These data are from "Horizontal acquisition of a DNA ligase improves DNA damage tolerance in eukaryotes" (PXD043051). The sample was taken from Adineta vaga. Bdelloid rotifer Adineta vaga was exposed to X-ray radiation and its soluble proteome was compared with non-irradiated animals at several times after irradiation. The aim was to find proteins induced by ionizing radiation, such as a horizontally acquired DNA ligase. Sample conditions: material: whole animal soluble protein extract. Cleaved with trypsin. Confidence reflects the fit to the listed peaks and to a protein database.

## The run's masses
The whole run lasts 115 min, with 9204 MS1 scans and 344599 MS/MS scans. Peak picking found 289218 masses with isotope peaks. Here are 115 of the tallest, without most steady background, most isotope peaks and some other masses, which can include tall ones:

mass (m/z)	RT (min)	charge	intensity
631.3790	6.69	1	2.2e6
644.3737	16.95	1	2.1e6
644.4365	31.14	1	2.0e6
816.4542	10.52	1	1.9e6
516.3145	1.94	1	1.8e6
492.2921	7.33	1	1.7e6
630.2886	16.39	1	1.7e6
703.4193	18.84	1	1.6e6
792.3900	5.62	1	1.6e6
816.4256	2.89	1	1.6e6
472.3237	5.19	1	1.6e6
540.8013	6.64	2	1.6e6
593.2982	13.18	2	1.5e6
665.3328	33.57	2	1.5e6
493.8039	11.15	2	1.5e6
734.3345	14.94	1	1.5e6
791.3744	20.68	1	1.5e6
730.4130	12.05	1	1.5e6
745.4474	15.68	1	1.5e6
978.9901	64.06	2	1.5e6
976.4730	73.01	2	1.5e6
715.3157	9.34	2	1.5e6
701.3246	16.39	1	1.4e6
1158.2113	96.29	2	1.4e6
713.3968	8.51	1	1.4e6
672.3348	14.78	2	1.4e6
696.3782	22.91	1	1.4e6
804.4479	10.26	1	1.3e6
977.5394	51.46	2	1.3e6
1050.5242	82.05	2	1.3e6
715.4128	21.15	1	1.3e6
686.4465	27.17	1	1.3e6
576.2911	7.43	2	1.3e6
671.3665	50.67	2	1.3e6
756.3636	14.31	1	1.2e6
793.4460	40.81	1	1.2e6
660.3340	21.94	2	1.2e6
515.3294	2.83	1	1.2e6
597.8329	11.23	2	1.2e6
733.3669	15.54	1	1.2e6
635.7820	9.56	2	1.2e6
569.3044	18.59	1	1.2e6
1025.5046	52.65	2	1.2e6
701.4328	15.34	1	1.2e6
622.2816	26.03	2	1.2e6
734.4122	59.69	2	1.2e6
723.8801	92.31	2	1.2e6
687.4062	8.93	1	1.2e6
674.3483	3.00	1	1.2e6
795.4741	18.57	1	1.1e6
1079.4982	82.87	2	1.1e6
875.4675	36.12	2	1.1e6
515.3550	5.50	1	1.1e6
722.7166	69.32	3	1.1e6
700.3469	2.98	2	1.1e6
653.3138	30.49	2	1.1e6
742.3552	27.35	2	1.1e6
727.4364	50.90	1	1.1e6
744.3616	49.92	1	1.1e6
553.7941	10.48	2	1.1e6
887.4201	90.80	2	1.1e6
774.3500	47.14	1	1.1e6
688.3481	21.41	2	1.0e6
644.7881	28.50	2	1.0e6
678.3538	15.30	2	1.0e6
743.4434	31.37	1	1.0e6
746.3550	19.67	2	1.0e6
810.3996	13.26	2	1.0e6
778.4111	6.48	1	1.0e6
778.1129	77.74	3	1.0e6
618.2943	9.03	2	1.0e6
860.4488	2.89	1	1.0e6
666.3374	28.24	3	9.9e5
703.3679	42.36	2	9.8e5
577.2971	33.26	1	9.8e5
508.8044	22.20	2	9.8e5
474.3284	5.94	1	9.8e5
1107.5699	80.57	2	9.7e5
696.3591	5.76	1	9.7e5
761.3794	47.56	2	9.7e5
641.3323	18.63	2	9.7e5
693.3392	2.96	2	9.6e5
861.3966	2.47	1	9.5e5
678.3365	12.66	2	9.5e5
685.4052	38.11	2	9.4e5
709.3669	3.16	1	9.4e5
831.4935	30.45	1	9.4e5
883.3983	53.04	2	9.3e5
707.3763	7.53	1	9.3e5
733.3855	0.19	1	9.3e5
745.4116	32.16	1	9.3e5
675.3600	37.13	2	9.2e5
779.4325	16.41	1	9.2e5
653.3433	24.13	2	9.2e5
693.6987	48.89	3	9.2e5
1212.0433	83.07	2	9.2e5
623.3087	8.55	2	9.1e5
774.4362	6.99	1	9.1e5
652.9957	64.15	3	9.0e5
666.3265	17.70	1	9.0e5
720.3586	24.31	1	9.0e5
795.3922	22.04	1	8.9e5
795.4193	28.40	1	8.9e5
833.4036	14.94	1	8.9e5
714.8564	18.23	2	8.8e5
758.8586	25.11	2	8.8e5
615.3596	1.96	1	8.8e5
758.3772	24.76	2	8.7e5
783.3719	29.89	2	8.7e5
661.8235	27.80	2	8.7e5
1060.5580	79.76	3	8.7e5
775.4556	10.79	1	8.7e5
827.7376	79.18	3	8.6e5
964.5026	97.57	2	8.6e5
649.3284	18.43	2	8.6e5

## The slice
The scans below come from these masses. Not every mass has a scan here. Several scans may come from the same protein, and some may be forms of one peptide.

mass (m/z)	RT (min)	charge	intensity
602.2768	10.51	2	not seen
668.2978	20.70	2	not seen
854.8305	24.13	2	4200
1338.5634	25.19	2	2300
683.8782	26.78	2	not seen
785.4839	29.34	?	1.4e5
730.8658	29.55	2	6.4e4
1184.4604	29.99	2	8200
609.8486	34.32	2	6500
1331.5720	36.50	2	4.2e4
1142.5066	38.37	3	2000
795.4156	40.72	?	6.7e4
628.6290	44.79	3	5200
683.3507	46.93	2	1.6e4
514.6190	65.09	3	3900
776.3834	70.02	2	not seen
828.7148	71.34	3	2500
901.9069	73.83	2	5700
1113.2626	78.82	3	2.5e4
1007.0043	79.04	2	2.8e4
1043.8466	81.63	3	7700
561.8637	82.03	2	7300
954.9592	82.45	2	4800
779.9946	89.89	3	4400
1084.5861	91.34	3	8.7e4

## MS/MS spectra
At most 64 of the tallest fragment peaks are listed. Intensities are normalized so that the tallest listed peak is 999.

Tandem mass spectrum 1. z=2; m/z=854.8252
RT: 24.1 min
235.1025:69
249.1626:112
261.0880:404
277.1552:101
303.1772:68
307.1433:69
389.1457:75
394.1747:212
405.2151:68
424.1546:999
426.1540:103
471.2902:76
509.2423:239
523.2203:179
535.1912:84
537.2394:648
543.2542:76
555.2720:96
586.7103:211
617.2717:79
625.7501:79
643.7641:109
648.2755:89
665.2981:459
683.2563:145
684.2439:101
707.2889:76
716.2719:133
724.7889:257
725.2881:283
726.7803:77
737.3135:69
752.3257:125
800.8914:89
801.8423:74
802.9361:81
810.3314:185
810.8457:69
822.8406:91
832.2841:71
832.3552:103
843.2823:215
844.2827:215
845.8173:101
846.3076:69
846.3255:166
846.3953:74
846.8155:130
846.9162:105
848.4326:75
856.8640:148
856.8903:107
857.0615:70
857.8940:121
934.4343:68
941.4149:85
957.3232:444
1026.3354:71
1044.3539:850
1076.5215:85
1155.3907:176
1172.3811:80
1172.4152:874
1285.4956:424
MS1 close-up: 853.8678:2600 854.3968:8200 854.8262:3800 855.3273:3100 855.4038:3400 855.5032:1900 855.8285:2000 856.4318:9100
Fragment annotation:
307.1433	y2
394.1747	y3
683.2563	y5
843.2823	y6
957.3232	y7
523.2203	b4
752.3257	b6
845.8173	precursor-H2O 2+
846.3076	precursor-NH3 2+
844.2827	y6 iso1
846.3255	precursor-H2O 2+ iso1
846.8155	precursor-NH3 2+ iso1
Best match: MDYIQTNC[+57.0215]C[+57.0215]ESC[+57.0215]K
Confidence: 85%
From: Rab-GAP TBC domain-containing protein (EDS130_LOCUS15137, A0A814H963, Adineta ricciae)

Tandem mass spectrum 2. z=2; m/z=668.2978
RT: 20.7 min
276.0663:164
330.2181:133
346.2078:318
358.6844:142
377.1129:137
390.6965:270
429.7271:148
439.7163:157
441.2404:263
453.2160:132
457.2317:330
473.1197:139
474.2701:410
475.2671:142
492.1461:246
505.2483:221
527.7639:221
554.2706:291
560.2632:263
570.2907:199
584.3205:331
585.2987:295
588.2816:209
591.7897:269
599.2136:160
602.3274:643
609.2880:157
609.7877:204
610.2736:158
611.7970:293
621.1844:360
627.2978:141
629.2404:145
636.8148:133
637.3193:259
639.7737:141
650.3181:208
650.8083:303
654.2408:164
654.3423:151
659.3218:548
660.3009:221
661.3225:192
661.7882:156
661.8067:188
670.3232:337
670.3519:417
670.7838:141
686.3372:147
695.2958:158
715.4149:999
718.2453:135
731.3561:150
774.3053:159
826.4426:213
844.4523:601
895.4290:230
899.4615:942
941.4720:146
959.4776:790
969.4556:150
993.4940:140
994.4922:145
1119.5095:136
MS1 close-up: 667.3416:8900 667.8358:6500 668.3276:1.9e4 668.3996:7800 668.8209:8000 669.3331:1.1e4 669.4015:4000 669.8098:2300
Fragment annotation:
346.2078	y3
474.2701	y4
602.3274	y5
715.4149	y6
844.4523	y7
959.4776	y8
1119.5095	y9
560.2632	y9 2+
377.1129	b3
492.1461	b4
621.1844	b5
457.2317	y4-NH3
585.2987	y5-NH3
826.4426	y7-H2O
941.4720	y8-H2O
Best match: DTC[+57.0215]DELQQAQK
Confidence: 99%
From: Rab-GAP TBC domain-containing protein (EDS130_LOCUS15137, A0A814H963, Adineta ricciae)

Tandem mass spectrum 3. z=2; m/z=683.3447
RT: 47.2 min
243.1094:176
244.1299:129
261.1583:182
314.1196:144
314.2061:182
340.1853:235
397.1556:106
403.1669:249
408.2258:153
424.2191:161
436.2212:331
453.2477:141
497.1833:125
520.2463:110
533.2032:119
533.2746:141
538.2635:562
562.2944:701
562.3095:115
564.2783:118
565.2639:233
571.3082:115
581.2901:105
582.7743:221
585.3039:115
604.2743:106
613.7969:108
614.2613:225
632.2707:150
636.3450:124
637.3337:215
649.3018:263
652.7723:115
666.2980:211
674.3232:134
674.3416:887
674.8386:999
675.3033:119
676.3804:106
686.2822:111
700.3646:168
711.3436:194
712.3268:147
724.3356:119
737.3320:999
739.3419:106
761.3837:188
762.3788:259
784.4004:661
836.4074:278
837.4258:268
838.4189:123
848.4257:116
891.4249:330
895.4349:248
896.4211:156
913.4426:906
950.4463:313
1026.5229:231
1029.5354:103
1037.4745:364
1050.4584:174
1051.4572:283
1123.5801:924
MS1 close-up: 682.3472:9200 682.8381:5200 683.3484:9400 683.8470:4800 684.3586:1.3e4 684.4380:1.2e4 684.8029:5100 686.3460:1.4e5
Fragment annotation:
261.1583	y2
424.2191	y3
538.2635	y4
637.3337	y5
784.4004	y6
913.4426	y7
1026.5229	y8
1123.5801	y9
562.2944	y9 2+
243.1094	b2
453.2477	b4
244.1299	y2-NH3
895.4349	y7-H2O
896.4211	y7-NH3
436.2212	b4-NH3
564.2783	b5-H2O
565.2639	b5-NH3
711.3436	b6-H2O
712.3268	b6-NH3
674.3416	precursor-H2O 2+
674.8386	precursor-NH3 2+
340.1853	int PIE
700.3646	int PIEFVN
Best match: QNPIEFVNYNK
Confidence: 99%
From: 1-phosphatidylinositol 4,5-bisphosphate phosphodiesterase (EDS130_LOCUS12463, A0A814DEE2, Adineta ricciae)

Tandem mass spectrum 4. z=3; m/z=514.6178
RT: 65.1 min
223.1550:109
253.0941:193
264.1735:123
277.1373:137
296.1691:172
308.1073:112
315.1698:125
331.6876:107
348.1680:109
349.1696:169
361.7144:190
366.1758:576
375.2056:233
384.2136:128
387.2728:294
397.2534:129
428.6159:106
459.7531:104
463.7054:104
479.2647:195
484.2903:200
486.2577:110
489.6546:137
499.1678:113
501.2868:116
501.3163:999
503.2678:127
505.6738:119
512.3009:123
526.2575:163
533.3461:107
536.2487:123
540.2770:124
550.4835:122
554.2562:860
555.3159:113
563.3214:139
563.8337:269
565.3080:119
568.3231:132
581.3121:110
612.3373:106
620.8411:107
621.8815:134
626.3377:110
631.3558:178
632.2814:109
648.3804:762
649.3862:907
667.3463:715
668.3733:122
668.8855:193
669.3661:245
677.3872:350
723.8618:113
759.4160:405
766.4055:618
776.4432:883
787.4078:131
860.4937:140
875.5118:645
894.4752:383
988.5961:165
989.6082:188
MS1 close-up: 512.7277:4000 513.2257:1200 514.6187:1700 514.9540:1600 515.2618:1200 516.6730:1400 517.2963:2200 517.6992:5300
Fragment annotation:
387.2728	y3
501.3163	y4
648.3804	y5
776.4432	y6
875.5118	y7
988.5961	y8
563.3214	y9 2+
620.8411	y10 2+
677.3872	y11 2+
554.2562	b5
667.3463	b6
766.4055	b7
894.4752	b8
484.2903	y4-NH3
631.3558	y5-NH3
759.4160	y6-NH3
612.3373	y10-NH3 2+
668.3733	y11-H2O 2+
668.8855	y11-NH3 2+
536.2487	b5-H2O
253.0941	int DH
366.1758	int IDH
375.2056	int VQF
479.2647	int IDHL
989.6082	y8 iso1
Best match: STIDHLVQFNLVR
Confidence: 99%
From: a variant or close relative of non-specific serine/threonine protein kinase (XAT740_LOCUS15633, A0A814KEK7, Adineta ricciae)

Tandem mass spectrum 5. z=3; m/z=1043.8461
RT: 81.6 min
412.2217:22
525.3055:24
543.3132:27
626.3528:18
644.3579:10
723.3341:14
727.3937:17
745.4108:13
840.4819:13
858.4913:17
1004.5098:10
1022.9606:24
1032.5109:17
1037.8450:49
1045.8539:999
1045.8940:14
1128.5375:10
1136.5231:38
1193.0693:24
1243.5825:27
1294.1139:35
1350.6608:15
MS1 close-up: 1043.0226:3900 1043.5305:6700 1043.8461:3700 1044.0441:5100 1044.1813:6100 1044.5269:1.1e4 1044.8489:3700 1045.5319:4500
Fragment annotation:
1136.5231	y20 2+
1193.0693	y21 2+
1243.5825	y22 2+
1294.1139	y23 2+
1350.6608	y24 2+
543.3132	b5
644.3579	b6
745.4108	b7
858.4913	b8
412.2217	b4-H2O
525.3055	b5-H2O
626.3528	b6-H2O
727.3937	b7-H2O
840.4819	b8-H2O
1037.8450	precursor-H2O 3+
Best match: INTTLTTLNFC[+57.0215]DNRIGDEGAQHIADALR
Confidence: 60%
From: F-box domain-containing protein (EDS130_LOCUS29631, A0A815CA37, Adineta ricciae), if the peptide is right

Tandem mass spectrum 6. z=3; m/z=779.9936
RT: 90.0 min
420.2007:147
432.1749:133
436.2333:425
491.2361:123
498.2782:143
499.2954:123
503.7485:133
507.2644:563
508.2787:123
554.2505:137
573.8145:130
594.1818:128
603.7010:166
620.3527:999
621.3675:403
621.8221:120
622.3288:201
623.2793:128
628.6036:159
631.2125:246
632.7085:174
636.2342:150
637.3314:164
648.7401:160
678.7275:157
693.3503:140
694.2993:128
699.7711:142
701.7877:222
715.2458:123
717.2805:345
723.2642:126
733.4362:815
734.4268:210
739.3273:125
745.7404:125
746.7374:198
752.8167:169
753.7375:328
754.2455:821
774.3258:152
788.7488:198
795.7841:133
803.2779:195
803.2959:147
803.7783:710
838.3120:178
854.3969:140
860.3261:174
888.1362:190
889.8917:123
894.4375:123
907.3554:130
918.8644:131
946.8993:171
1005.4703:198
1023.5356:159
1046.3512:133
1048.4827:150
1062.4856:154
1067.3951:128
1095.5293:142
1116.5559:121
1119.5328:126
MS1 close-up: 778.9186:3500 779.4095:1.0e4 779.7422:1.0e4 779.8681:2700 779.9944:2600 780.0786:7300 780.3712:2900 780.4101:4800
Fragment annotation: none
Best match: no reliable match

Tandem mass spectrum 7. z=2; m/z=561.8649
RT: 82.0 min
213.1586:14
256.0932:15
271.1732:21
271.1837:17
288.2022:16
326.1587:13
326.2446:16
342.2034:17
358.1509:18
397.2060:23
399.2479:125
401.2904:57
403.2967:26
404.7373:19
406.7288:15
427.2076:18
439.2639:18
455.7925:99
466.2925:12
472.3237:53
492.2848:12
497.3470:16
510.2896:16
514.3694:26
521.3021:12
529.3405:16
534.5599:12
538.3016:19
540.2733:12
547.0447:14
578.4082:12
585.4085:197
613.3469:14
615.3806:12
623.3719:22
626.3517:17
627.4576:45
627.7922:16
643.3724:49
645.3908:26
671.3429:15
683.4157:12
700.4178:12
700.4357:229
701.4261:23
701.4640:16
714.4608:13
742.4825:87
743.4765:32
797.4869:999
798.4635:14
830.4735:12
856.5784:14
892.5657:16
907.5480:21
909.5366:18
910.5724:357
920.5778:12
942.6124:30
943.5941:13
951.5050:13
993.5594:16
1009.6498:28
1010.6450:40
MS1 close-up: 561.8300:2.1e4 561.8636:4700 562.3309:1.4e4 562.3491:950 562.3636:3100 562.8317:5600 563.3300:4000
Fragment annotation:
288.2022	y2
401.2904	y3
472.3237	y4
585.4085	y5
700.4357	y6
797.4869	y7
399.2479	y7 2+
910.5724	y8
455.7925	y8 2+
1009.6498	y9
213.1586	b2
326.2446	b3
271.1732	y2-NH3
683.4157	y6-NH3
342.2034	y6-NH3 2+
892.5657	y8-H2O
397.2060	int PDLA
510.2896	int PDLAI
623.3719	int PDLAIL
Best match: IVLPDLAILR
Confidence: 99%
From: 1-phosphatidylinositol 4,5-bisphosphate phosphodiesterase (EDS130_LOCUS12463, A0A814DEE2, Adineta ricciae)

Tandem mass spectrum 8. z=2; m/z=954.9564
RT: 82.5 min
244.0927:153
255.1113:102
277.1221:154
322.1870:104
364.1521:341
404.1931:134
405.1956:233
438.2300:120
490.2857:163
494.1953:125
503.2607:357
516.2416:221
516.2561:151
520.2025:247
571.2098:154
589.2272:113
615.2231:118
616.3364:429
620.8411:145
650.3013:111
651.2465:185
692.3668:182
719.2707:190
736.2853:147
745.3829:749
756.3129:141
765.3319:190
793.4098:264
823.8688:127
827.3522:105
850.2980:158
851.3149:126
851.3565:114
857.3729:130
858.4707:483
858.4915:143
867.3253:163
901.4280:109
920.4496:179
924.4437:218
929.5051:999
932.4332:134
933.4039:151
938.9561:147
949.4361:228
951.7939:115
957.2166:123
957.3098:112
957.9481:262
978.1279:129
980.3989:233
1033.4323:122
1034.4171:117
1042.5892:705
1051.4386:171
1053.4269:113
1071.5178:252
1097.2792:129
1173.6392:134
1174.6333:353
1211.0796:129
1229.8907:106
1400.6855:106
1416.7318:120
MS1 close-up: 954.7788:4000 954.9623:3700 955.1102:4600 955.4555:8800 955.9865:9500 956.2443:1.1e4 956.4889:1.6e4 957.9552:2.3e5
Fragment annotation:
404.1931	y3
503.2607	y4
616.3364	y5
745.3829	y6
858.4707	y7
929.5051	y8
1042.5892	y9
1173.6392	y10
1416.7318	y12
364.1521	b3
736.2853	b6
867.3253	b7
980.3989	b8
1051.4386	b9
589.2272	b5-H2O
850.2980	b7-NH3
1033.4323	b9-H2O
1034.4171	b9-NH3
244.0927	int EN
277.1221	int EF
520.2025	int EFEN
Best match: SEFENEMLALELVNDR
Confidence: 99%
From: Rab-GAP TBC domain-containing protein (EDS130_LOCUS15137, A0A814H963, Adineta ricciae)

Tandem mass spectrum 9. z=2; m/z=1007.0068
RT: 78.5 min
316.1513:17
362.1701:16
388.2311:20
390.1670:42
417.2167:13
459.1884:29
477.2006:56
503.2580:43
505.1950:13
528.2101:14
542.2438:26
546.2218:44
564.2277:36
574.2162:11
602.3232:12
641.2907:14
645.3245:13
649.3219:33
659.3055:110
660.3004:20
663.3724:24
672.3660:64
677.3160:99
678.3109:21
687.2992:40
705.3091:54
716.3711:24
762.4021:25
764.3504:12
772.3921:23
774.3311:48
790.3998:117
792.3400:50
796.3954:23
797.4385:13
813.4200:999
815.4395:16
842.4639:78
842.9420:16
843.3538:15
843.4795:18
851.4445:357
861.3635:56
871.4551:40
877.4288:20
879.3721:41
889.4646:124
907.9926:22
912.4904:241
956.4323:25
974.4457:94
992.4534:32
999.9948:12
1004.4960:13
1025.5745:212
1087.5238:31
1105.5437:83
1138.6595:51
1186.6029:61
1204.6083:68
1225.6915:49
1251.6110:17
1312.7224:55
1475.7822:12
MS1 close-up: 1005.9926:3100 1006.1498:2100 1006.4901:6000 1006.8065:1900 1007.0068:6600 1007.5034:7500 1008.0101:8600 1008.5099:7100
Fragment annotation:
672.3660	y6
842.4639	y8
1251.6110	y11
762.4021	b7
877.4288	b8
417.2167	b4-H2O
645.3245	b6-H2O
Best match: IGTYVEVDMYGLPADTIR
Confidence: 60%
From: 1-phosphatidylinositol 4,5-bisphosphate phosphodiesterase (EDS130_LOCUS12463, A0A814DEE2, Adineta ricciae), if the peptide is right

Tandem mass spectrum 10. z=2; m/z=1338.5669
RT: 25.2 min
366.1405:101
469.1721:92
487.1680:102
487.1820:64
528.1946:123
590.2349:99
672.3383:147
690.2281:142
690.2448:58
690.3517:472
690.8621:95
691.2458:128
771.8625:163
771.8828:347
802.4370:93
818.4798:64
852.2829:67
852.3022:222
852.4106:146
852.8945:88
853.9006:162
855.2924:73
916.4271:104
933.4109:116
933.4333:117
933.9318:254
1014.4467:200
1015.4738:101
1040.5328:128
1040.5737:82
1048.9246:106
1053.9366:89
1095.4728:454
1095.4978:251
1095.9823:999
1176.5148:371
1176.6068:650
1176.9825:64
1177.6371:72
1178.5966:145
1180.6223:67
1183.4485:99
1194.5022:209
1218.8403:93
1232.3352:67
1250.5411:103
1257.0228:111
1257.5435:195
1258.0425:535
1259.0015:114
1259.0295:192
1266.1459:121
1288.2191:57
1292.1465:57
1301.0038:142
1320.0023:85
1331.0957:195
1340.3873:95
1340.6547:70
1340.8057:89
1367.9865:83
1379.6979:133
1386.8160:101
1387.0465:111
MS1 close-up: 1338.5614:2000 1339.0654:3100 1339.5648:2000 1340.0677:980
Fragment annotation: none
Best match: no confident match

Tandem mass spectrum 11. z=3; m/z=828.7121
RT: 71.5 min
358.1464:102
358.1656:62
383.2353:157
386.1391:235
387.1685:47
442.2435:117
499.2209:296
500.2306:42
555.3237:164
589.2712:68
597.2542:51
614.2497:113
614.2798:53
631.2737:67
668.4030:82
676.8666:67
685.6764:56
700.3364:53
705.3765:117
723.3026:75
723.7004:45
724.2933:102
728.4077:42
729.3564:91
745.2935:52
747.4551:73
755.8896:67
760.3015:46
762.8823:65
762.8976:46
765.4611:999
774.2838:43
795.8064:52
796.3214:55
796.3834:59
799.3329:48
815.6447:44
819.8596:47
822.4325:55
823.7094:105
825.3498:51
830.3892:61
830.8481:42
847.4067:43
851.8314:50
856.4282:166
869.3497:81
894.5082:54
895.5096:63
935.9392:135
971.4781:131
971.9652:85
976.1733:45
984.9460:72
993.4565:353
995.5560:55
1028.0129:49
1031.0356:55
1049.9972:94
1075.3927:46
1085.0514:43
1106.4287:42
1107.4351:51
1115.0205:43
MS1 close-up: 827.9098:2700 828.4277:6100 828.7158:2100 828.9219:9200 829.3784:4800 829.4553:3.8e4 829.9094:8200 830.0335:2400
Fragment annotation:
442.2435	y4
555.3237	y5
668.4030	y6
765.4611	y7
383.2353	y7 2+
894.5082	y8
995.5560	y9
676.8666	y12 2+
705.3765	y13 2+
762.8823	y14 2+
935.9392	y16 2+
993.4565	y17 2+
1049.9972	y18 2+
700.3364	y18 3+
386.1391	b3
499.2209	b4
614.2497	b5
774.2838	b6
1075.3927	b8
745.2935	b12 2+
795.8064	b13 2+
747.4551	y7-H2O
847.4067	y15-NH3 2+
984.9460	y17-NH3 2+
851.8314	b14-NH3 2+
358.1464	a3
Best match: C[+39.9949]IELDC[+57.0215]WDGKNDTEPIITHGK
Confidence: 70%
From: 1-phosphatidylinositol 4,5-bisphosphate phosphodiesterase (EDS130_LOCUS12463, A0A814DEE2, Adineta ricciae), if the peptide is right

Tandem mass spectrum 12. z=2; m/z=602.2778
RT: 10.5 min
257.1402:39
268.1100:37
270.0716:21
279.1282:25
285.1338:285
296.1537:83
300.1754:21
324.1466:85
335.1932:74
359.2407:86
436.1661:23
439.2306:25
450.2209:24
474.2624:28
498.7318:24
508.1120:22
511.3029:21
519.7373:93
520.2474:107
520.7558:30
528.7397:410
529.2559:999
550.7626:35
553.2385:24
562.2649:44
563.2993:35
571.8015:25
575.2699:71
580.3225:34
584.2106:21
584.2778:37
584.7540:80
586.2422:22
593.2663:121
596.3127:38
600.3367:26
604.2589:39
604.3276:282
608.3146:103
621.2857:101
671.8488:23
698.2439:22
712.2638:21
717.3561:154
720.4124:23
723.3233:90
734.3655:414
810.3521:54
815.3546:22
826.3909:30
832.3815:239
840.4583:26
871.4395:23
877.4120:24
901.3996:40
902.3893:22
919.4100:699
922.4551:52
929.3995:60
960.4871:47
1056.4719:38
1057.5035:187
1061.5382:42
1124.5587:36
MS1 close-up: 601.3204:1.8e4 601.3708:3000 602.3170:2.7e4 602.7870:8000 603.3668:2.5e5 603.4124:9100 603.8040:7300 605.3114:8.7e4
Fragment annotation: none
Best match: no confident match

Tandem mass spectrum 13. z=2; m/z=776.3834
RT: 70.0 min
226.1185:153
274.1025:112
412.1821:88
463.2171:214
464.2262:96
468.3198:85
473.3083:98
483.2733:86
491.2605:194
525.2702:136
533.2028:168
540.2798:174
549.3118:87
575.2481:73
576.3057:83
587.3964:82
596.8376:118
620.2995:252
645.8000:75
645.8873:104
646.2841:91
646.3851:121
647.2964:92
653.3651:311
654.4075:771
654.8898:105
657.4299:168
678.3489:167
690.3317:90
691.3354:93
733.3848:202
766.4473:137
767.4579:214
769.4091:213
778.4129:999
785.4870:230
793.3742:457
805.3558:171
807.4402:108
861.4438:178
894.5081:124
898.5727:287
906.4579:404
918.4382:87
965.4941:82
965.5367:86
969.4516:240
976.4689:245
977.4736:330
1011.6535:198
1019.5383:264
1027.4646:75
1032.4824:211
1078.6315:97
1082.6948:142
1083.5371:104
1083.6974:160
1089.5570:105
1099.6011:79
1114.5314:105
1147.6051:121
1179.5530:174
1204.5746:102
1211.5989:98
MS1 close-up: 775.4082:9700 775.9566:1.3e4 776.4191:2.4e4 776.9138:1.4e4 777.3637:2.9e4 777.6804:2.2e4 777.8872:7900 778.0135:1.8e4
Fragment annotation:
678.3489	y6
793.3742	y7
906.4579	y8
1019.5383	y9
1147.6051	y10
274.1025	b3
533.2028	b5
646.2841	b6
Best match: ASDMQLLDLETMGK
Confidence: 90%
From: Rab-GAP TBC domain-containing protein (EDS130_LOCUS15137, A0A814H963, Adineta ricciae)
Likely also present: KDPQAILQALNIVK (2+), giving y4 473.3083, b5 540.2798, b6 653.3651, y6 657.4299, b7 766.4473, y7 785.4870, b8 894.5081, y8 898.5727, b9 965.5367, y9 1011.6535, y10 1082.6948

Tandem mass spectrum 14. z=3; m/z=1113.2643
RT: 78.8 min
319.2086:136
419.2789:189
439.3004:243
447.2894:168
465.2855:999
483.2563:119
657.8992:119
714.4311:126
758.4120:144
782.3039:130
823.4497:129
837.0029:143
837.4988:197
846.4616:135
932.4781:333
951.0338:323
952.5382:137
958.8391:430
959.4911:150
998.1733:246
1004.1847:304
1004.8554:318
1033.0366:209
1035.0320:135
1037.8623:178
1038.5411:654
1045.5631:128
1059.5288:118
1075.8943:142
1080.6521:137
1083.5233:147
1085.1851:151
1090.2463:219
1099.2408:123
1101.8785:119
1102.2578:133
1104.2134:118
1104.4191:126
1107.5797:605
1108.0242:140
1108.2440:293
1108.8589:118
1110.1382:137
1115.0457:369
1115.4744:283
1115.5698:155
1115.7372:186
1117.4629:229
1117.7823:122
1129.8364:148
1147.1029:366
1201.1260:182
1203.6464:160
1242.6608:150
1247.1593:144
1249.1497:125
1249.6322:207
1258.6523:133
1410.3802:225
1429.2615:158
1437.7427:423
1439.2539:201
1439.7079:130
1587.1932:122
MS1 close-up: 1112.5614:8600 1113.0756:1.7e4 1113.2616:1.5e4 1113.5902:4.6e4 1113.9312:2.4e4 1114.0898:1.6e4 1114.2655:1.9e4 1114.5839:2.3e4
Fragment annotation: none
Best match: no reliable match

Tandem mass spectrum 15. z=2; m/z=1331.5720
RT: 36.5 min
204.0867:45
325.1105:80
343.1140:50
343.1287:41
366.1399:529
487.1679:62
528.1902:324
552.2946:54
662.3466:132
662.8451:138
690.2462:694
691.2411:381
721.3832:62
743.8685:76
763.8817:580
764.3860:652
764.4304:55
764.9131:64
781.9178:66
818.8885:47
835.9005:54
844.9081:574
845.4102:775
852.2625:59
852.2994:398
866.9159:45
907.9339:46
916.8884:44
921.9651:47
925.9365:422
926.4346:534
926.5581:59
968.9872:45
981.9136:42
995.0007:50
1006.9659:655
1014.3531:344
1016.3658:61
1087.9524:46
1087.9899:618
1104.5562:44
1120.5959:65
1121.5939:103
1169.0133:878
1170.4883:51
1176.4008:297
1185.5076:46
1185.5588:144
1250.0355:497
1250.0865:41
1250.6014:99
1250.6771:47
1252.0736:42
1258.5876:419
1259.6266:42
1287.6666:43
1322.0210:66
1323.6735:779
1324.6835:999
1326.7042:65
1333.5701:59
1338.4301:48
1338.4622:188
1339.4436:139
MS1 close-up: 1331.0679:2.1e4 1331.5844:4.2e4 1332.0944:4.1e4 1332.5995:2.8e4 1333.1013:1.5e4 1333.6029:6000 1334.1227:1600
Fragment annotation: none
Best match: no peptide assigned

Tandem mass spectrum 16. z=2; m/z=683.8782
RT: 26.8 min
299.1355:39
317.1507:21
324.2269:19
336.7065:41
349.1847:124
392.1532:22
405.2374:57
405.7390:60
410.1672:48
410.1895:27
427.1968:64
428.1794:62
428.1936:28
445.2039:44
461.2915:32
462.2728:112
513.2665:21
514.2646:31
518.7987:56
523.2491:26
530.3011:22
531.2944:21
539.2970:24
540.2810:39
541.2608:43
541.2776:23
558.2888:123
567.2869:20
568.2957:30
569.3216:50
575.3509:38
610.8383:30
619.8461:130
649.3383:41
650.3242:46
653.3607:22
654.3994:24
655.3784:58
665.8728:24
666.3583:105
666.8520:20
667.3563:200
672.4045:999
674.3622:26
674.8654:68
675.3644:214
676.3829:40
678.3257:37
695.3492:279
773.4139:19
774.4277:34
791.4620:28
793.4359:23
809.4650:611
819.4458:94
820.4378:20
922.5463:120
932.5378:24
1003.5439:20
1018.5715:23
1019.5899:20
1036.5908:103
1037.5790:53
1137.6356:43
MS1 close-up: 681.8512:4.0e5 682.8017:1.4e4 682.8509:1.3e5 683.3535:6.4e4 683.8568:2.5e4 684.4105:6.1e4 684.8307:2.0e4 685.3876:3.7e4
Fragment annotation:
349.1847	y3
462.2728	y4
575.3509	y5
672.4045	y6
336.7065	y6 2+
809.4650	y7
405.2374	y7 2+
922.5463	y8
1036.5908	y9
518.7987	y9 2+
1137.6356	y10
569.3216	y10 2+
619.8461	y11 2+
445.2039	b5
558.2888	b6
695.3492	b7
1018.5715	b10
654.3994	y6-H2O
655.3784	y6-NH3
791.4620	y7-H2O
610.8383	y11-H2O 2+
427.1968	b5-H2O
428.1794	b5-NH3
540.2810	b6-H2O
541.2608	b6-NH3
678.3257	b7-NH3
667.3563	a7
674.8654	precursor-H2O 2+
675.3644	precursor-NH3 2+
324.2269	int PLL
405.7390	y7 2+ iso1
Best match: GATTNIHPLLSSR
Confidence: 99%
From: 1-phosphatidylinositol 4,5-bisphosphate phosphodiesterase (EDS130_LOCUS12463, A0A814DEE2, Adineta ricciae)

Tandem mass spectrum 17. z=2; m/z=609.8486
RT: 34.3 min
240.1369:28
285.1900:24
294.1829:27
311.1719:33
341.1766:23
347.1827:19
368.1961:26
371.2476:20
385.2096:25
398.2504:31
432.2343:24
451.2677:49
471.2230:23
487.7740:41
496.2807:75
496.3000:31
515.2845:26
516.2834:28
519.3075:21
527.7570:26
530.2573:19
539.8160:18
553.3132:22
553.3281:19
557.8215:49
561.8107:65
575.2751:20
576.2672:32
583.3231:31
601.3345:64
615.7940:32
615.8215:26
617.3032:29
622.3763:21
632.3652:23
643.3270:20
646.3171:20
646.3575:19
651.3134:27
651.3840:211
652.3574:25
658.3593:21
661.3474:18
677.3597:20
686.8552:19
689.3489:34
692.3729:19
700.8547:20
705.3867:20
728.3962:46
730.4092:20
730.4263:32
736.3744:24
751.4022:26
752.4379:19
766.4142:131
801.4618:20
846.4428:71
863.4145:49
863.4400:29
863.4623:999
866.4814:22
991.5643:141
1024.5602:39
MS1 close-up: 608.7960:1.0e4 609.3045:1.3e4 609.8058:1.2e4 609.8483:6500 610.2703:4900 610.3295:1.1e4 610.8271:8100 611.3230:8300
Fragment annotation:
451.2677	y3
651.3840	y5
766.4142	y6
863.4623	y7
432.2343	y7 2+
991.5643	y8
496.2807	y8 2+
846.4428	y7-NH3
487.7740	y8-NH3 2+
751.4022	b7-NH3
601.3345	precursor-NH3 2+
576.2672	int PDSIY
689.3489	int PDSIYL
Best match: NLKPDSIYLR
Confidence: 85%
From: non-specific serine/threonine protein kinase (XAT740_LOCUS15633, A0A814KEK7, Adineta ricciae)

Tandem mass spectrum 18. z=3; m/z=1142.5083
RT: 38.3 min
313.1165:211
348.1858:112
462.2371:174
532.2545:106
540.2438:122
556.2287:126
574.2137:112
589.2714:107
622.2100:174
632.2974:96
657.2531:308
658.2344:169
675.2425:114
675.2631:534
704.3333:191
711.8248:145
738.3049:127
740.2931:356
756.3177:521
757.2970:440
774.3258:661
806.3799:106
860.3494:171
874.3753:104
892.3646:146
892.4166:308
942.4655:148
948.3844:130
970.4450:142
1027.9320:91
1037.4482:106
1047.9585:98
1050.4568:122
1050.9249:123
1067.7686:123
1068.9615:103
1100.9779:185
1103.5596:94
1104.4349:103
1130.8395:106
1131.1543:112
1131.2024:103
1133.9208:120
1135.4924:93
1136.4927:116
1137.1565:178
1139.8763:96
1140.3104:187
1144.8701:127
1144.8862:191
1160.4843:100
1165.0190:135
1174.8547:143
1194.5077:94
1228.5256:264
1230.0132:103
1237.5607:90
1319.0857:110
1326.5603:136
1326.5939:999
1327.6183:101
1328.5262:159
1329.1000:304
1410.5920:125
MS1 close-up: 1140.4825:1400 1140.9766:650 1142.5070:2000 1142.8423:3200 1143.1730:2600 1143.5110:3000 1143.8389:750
Fragment annotation: none
Best match: unidentified

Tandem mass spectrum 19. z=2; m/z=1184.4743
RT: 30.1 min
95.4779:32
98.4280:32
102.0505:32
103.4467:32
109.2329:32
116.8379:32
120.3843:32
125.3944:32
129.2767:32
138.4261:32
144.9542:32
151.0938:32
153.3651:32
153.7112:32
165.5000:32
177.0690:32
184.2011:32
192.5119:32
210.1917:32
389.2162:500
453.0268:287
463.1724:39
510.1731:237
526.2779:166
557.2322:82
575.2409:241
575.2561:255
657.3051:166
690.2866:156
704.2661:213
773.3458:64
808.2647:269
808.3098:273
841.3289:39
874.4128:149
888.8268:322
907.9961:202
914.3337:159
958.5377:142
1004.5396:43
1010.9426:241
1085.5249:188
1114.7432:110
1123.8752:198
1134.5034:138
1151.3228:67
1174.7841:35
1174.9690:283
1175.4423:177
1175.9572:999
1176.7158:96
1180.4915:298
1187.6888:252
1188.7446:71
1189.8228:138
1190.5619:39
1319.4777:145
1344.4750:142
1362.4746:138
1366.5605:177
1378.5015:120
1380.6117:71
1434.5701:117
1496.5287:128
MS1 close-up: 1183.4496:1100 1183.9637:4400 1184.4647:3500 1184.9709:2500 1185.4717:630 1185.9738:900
Fragment annotation: none
Best match: unidentified

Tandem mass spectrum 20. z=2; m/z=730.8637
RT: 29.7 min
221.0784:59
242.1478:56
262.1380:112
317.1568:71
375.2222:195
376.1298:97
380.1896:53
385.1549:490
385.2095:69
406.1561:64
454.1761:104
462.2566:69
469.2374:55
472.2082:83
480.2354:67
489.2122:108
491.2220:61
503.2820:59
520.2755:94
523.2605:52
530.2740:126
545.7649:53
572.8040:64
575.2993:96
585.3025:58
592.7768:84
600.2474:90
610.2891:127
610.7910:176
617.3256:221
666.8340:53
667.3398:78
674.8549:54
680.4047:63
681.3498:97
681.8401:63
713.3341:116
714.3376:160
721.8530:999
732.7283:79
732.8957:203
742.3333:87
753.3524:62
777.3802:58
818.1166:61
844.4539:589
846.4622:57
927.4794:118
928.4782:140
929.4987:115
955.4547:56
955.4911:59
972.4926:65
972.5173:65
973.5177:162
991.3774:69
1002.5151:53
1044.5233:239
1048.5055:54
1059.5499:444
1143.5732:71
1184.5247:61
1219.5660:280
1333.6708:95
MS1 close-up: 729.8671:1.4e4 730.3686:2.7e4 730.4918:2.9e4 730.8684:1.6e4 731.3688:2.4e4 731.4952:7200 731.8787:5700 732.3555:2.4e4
Fragment annotation:
262.1380	y2
375.2222	y3
503.2820	y4
617.3256	y5
844.4539	y7
972.5173	y8
1059.5499	y9
530.2740	y9 2+
1219.5660	y10
610.2891	y10 2+
666.8340	y11 2+
242.1478	b2
489.2122	b4
714.3376	y6-NH3
955.4911	y8-NH3
385.1549	b3-NH3
600.2474	b5-NH3
713.3341	b6-NH3
721.8530	precursor-H2O 2+
376.1298	int C[+57.0215]SQ
610.7910	y10 2+ iso1
667.3398	y11 2+ iso1
Best match: QIC[+57.0215]SQLNNQLDK
Confidence: 99%
From: Rab-GAP TBC domain-containing protein (EDS130_LOCUS15137, A0A814H963, Adineta ricciae)

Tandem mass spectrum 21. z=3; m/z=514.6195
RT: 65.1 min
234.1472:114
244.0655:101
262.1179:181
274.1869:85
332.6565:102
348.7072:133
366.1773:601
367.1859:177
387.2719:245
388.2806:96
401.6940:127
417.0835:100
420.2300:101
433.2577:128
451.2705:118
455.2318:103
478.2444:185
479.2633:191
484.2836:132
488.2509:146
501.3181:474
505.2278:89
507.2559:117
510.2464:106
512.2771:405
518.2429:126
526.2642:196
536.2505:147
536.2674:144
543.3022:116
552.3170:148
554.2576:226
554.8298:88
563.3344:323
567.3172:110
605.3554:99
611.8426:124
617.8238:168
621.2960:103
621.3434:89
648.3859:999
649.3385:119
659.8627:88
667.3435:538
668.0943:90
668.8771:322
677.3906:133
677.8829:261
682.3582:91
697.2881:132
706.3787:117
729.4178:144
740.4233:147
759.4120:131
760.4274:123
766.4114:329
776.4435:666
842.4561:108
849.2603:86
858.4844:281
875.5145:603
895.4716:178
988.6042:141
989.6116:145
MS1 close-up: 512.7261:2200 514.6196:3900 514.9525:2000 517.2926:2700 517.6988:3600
Same precursor as scan 4 and at about the same time. Recurring here: that scan's y3, y4, y5, y6, y7, y8, y9 2+ and y11 2+.
Fragment annotation:
274.1869	y2
387.2719	y3
501.3181	y4
648.3859	y5
776.4435	y6
875.5145	y7
988.6042	y8
563.3344	y9 2+
677.3906	y11 2+
554.2576	b5
667.3435	b6
766.4114	b7
484.2836	y4-NH3
759.4120	y6-NH3
858.4844	y7-NH3
611.8426	y10-H2O 2+
668.8771	y11-NH3 2+
536.2505	b5-H2O
649.3385	b6-H2O
526.2642	a5
262.1179	int FN
366.1773	int IDH
479.2633	int IDHL
989.6116	y8 iso1
Best match: STIDHLVQFNLVR
Confidence: 99%
From: a variant or close relative of non-specific serine/threonine protein kinase (XAT740_LOCUS15633, A0A814KEK7, Adineta ricciae)

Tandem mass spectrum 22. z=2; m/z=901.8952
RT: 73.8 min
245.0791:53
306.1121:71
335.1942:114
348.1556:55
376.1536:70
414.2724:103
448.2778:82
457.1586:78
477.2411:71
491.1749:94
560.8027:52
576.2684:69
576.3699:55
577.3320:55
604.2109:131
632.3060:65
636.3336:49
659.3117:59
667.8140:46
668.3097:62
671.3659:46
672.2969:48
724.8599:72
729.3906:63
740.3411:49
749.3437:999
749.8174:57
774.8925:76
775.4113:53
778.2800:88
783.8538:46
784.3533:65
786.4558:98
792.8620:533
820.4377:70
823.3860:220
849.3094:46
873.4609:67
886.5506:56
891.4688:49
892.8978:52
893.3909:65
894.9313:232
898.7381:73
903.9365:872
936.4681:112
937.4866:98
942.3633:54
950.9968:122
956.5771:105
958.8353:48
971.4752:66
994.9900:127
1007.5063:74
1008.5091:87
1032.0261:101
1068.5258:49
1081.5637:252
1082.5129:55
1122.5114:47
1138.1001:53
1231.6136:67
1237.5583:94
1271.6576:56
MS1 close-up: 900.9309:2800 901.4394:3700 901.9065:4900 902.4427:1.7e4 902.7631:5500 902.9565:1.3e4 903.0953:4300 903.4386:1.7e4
Fragment annotation:
335.1942	y3
448.2778	y4
823.3860	y7
936.4681	y8
1007.5063	y9
1237.5583	y11
749.3437	y13 2+
792.8620	y14 2+
306.1121	b3
740.3411	y13-H2O 2+
783.8538	y14-H2O 2+
784.3533	y14-NH3 2+
778.2800	b7-H2O
849.3094	b8-H2O
892.8978	precursor-H2O 2+
893.3909	precursor-NH3 2+
348.1556	int SPY
376.1536	int PYD
491.1749	int PYDD
1008.5091	y9 iso1
Best match: SMSPYDDAIDEMISTK
Confidence: 99%
From: non-specific serine/threonine protein kinase (XAT740_LOCUS15633, A0A814KEK7, Adineta ricciae)

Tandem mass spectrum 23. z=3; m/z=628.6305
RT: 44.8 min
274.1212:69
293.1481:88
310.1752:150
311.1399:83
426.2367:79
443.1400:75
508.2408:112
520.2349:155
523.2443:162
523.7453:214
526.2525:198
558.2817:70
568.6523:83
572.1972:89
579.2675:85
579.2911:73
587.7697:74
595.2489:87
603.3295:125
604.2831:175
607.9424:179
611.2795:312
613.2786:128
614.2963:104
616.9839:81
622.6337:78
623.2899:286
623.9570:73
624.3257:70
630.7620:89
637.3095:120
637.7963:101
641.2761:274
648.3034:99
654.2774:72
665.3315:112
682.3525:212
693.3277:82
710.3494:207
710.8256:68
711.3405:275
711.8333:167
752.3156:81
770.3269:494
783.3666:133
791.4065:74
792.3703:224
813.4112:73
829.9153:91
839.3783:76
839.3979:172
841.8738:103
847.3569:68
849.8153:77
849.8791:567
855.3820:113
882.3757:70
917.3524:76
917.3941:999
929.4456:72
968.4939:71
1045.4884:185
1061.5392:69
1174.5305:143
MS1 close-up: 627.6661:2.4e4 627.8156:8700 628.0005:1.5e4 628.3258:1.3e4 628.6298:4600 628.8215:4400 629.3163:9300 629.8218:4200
Fragment annotation: none
Best match: unknown

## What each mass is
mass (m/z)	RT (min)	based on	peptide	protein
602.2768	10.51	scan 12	unknown	-
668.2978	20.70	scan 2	DTC[+57.0215]DELQQAQK	Rab-GAP TBC domain-containing protein (A0A814H963)
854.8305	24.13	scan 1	MDYIQTNC[+57.0215]C[+57.0215]ESC[+57.0215]K	Rab-GAP TBC domain-containing protein (A0A814H963)
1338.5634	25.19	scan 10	unknown	-
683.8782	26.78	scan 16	GATTNIHPLLSSR	1-phosphatidylinositol 4,5-bisphosphate phosphodiesterase (A0A814DEE2)
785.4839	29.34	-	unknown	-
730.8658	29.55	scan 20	QIC[+57.0215]SQLNNQLDK	Rab-GAP TBC domain-containing protein (A0A814H963)
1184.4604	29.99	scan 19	unknown	-
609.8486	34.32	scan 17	NLKPDSIYLR	non-specific serine/threonine protein kinase (A0A814KEK7)
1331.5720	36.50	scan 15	unknown	-
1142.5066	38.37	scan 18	unknown	-
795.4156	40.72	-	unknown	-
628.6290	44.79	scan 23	unknown	-
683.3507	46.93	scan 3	QNPIEFVNYNK	1-phosphatidylinositol 4,5-bisphosphate phosphodiesterase (A0A814DEE2)
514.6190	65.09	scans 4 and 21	STIDHLVQFNLVR	a variant or close relative of non-specific serine/threonine protein kinase (A0A814KEK7)
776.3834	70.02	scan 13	ASDMQLLDLETMGK	Rab-GAP TBC domain-containing protein (A0A814H963)
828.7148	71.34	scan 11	C[+39.9949]IELDC[+57.0215]WDGKNDTEPIITHGK (uncertain)	1-phosphatidylinositol 4,5-bisphosphate phosphodiesterase (A0A814DEE2), if the peptide is right
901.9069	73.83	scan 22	SMSPYDDAIDEMISTK	non-specific serine/threonine protein kinase (A0A814KEK7)
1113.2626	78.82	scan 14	unknown	-
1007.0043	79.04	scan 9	IGTYVEVDMYGLPADTIR (uncertain)	1-phosphatidylinositol 4,5-bisphosphate phosphodiesterase (A0A814DEE2), if the peptide is right
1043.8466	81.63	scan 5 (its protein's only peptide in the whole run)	INTTLTTLNFC[+57.0215]DNRIGDEGAQHIADALR (uncertain)	F-box domain-containing protein (A0A815CA37), if the peptide is right (rests on one peptide)
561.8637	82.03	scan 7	IVLPDLAILR	1-phosphatidylinositol 4,5-bisphosphate phosphodiesterase (A0A814DEE2)
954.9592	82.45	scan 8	SEFENEMLALELVNDR	Rab-GAP TBC domain-containing protein (A0A814H963)
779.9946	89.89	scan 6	unknown	-
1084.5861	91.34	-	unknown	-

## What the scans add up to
- Scans 1, 2, 8, 13 and 20: 5 peptides of Rab-GAP TBC domain-containing protein (EDS130_LOCUS15137, A0A814H963, Adineta ricciae). These scans cover residues 300-313, 799-814, 865-875, 882-893 and 902-914 of its 1023 residues.
- Scans 3, 7 and 16: 3 peptides of 1-phosphatidylinositol 4,5-bisphosphate phosphodiesterase (EDS130_LOCUS12463, A0A814DEE2, Adineta ricciae). These scans cover residues 566-578, 616-626 and 772-781 of its 1181 residues. Scans 9 and 11 may belong here too.
- Scans 4, 17, 21 and 22: 3 peptides of non-specific serine/threonine protein kinase (XAT740_LOCUS15633, A0A814KEK7, Adineta ricciae) or of its close relatives.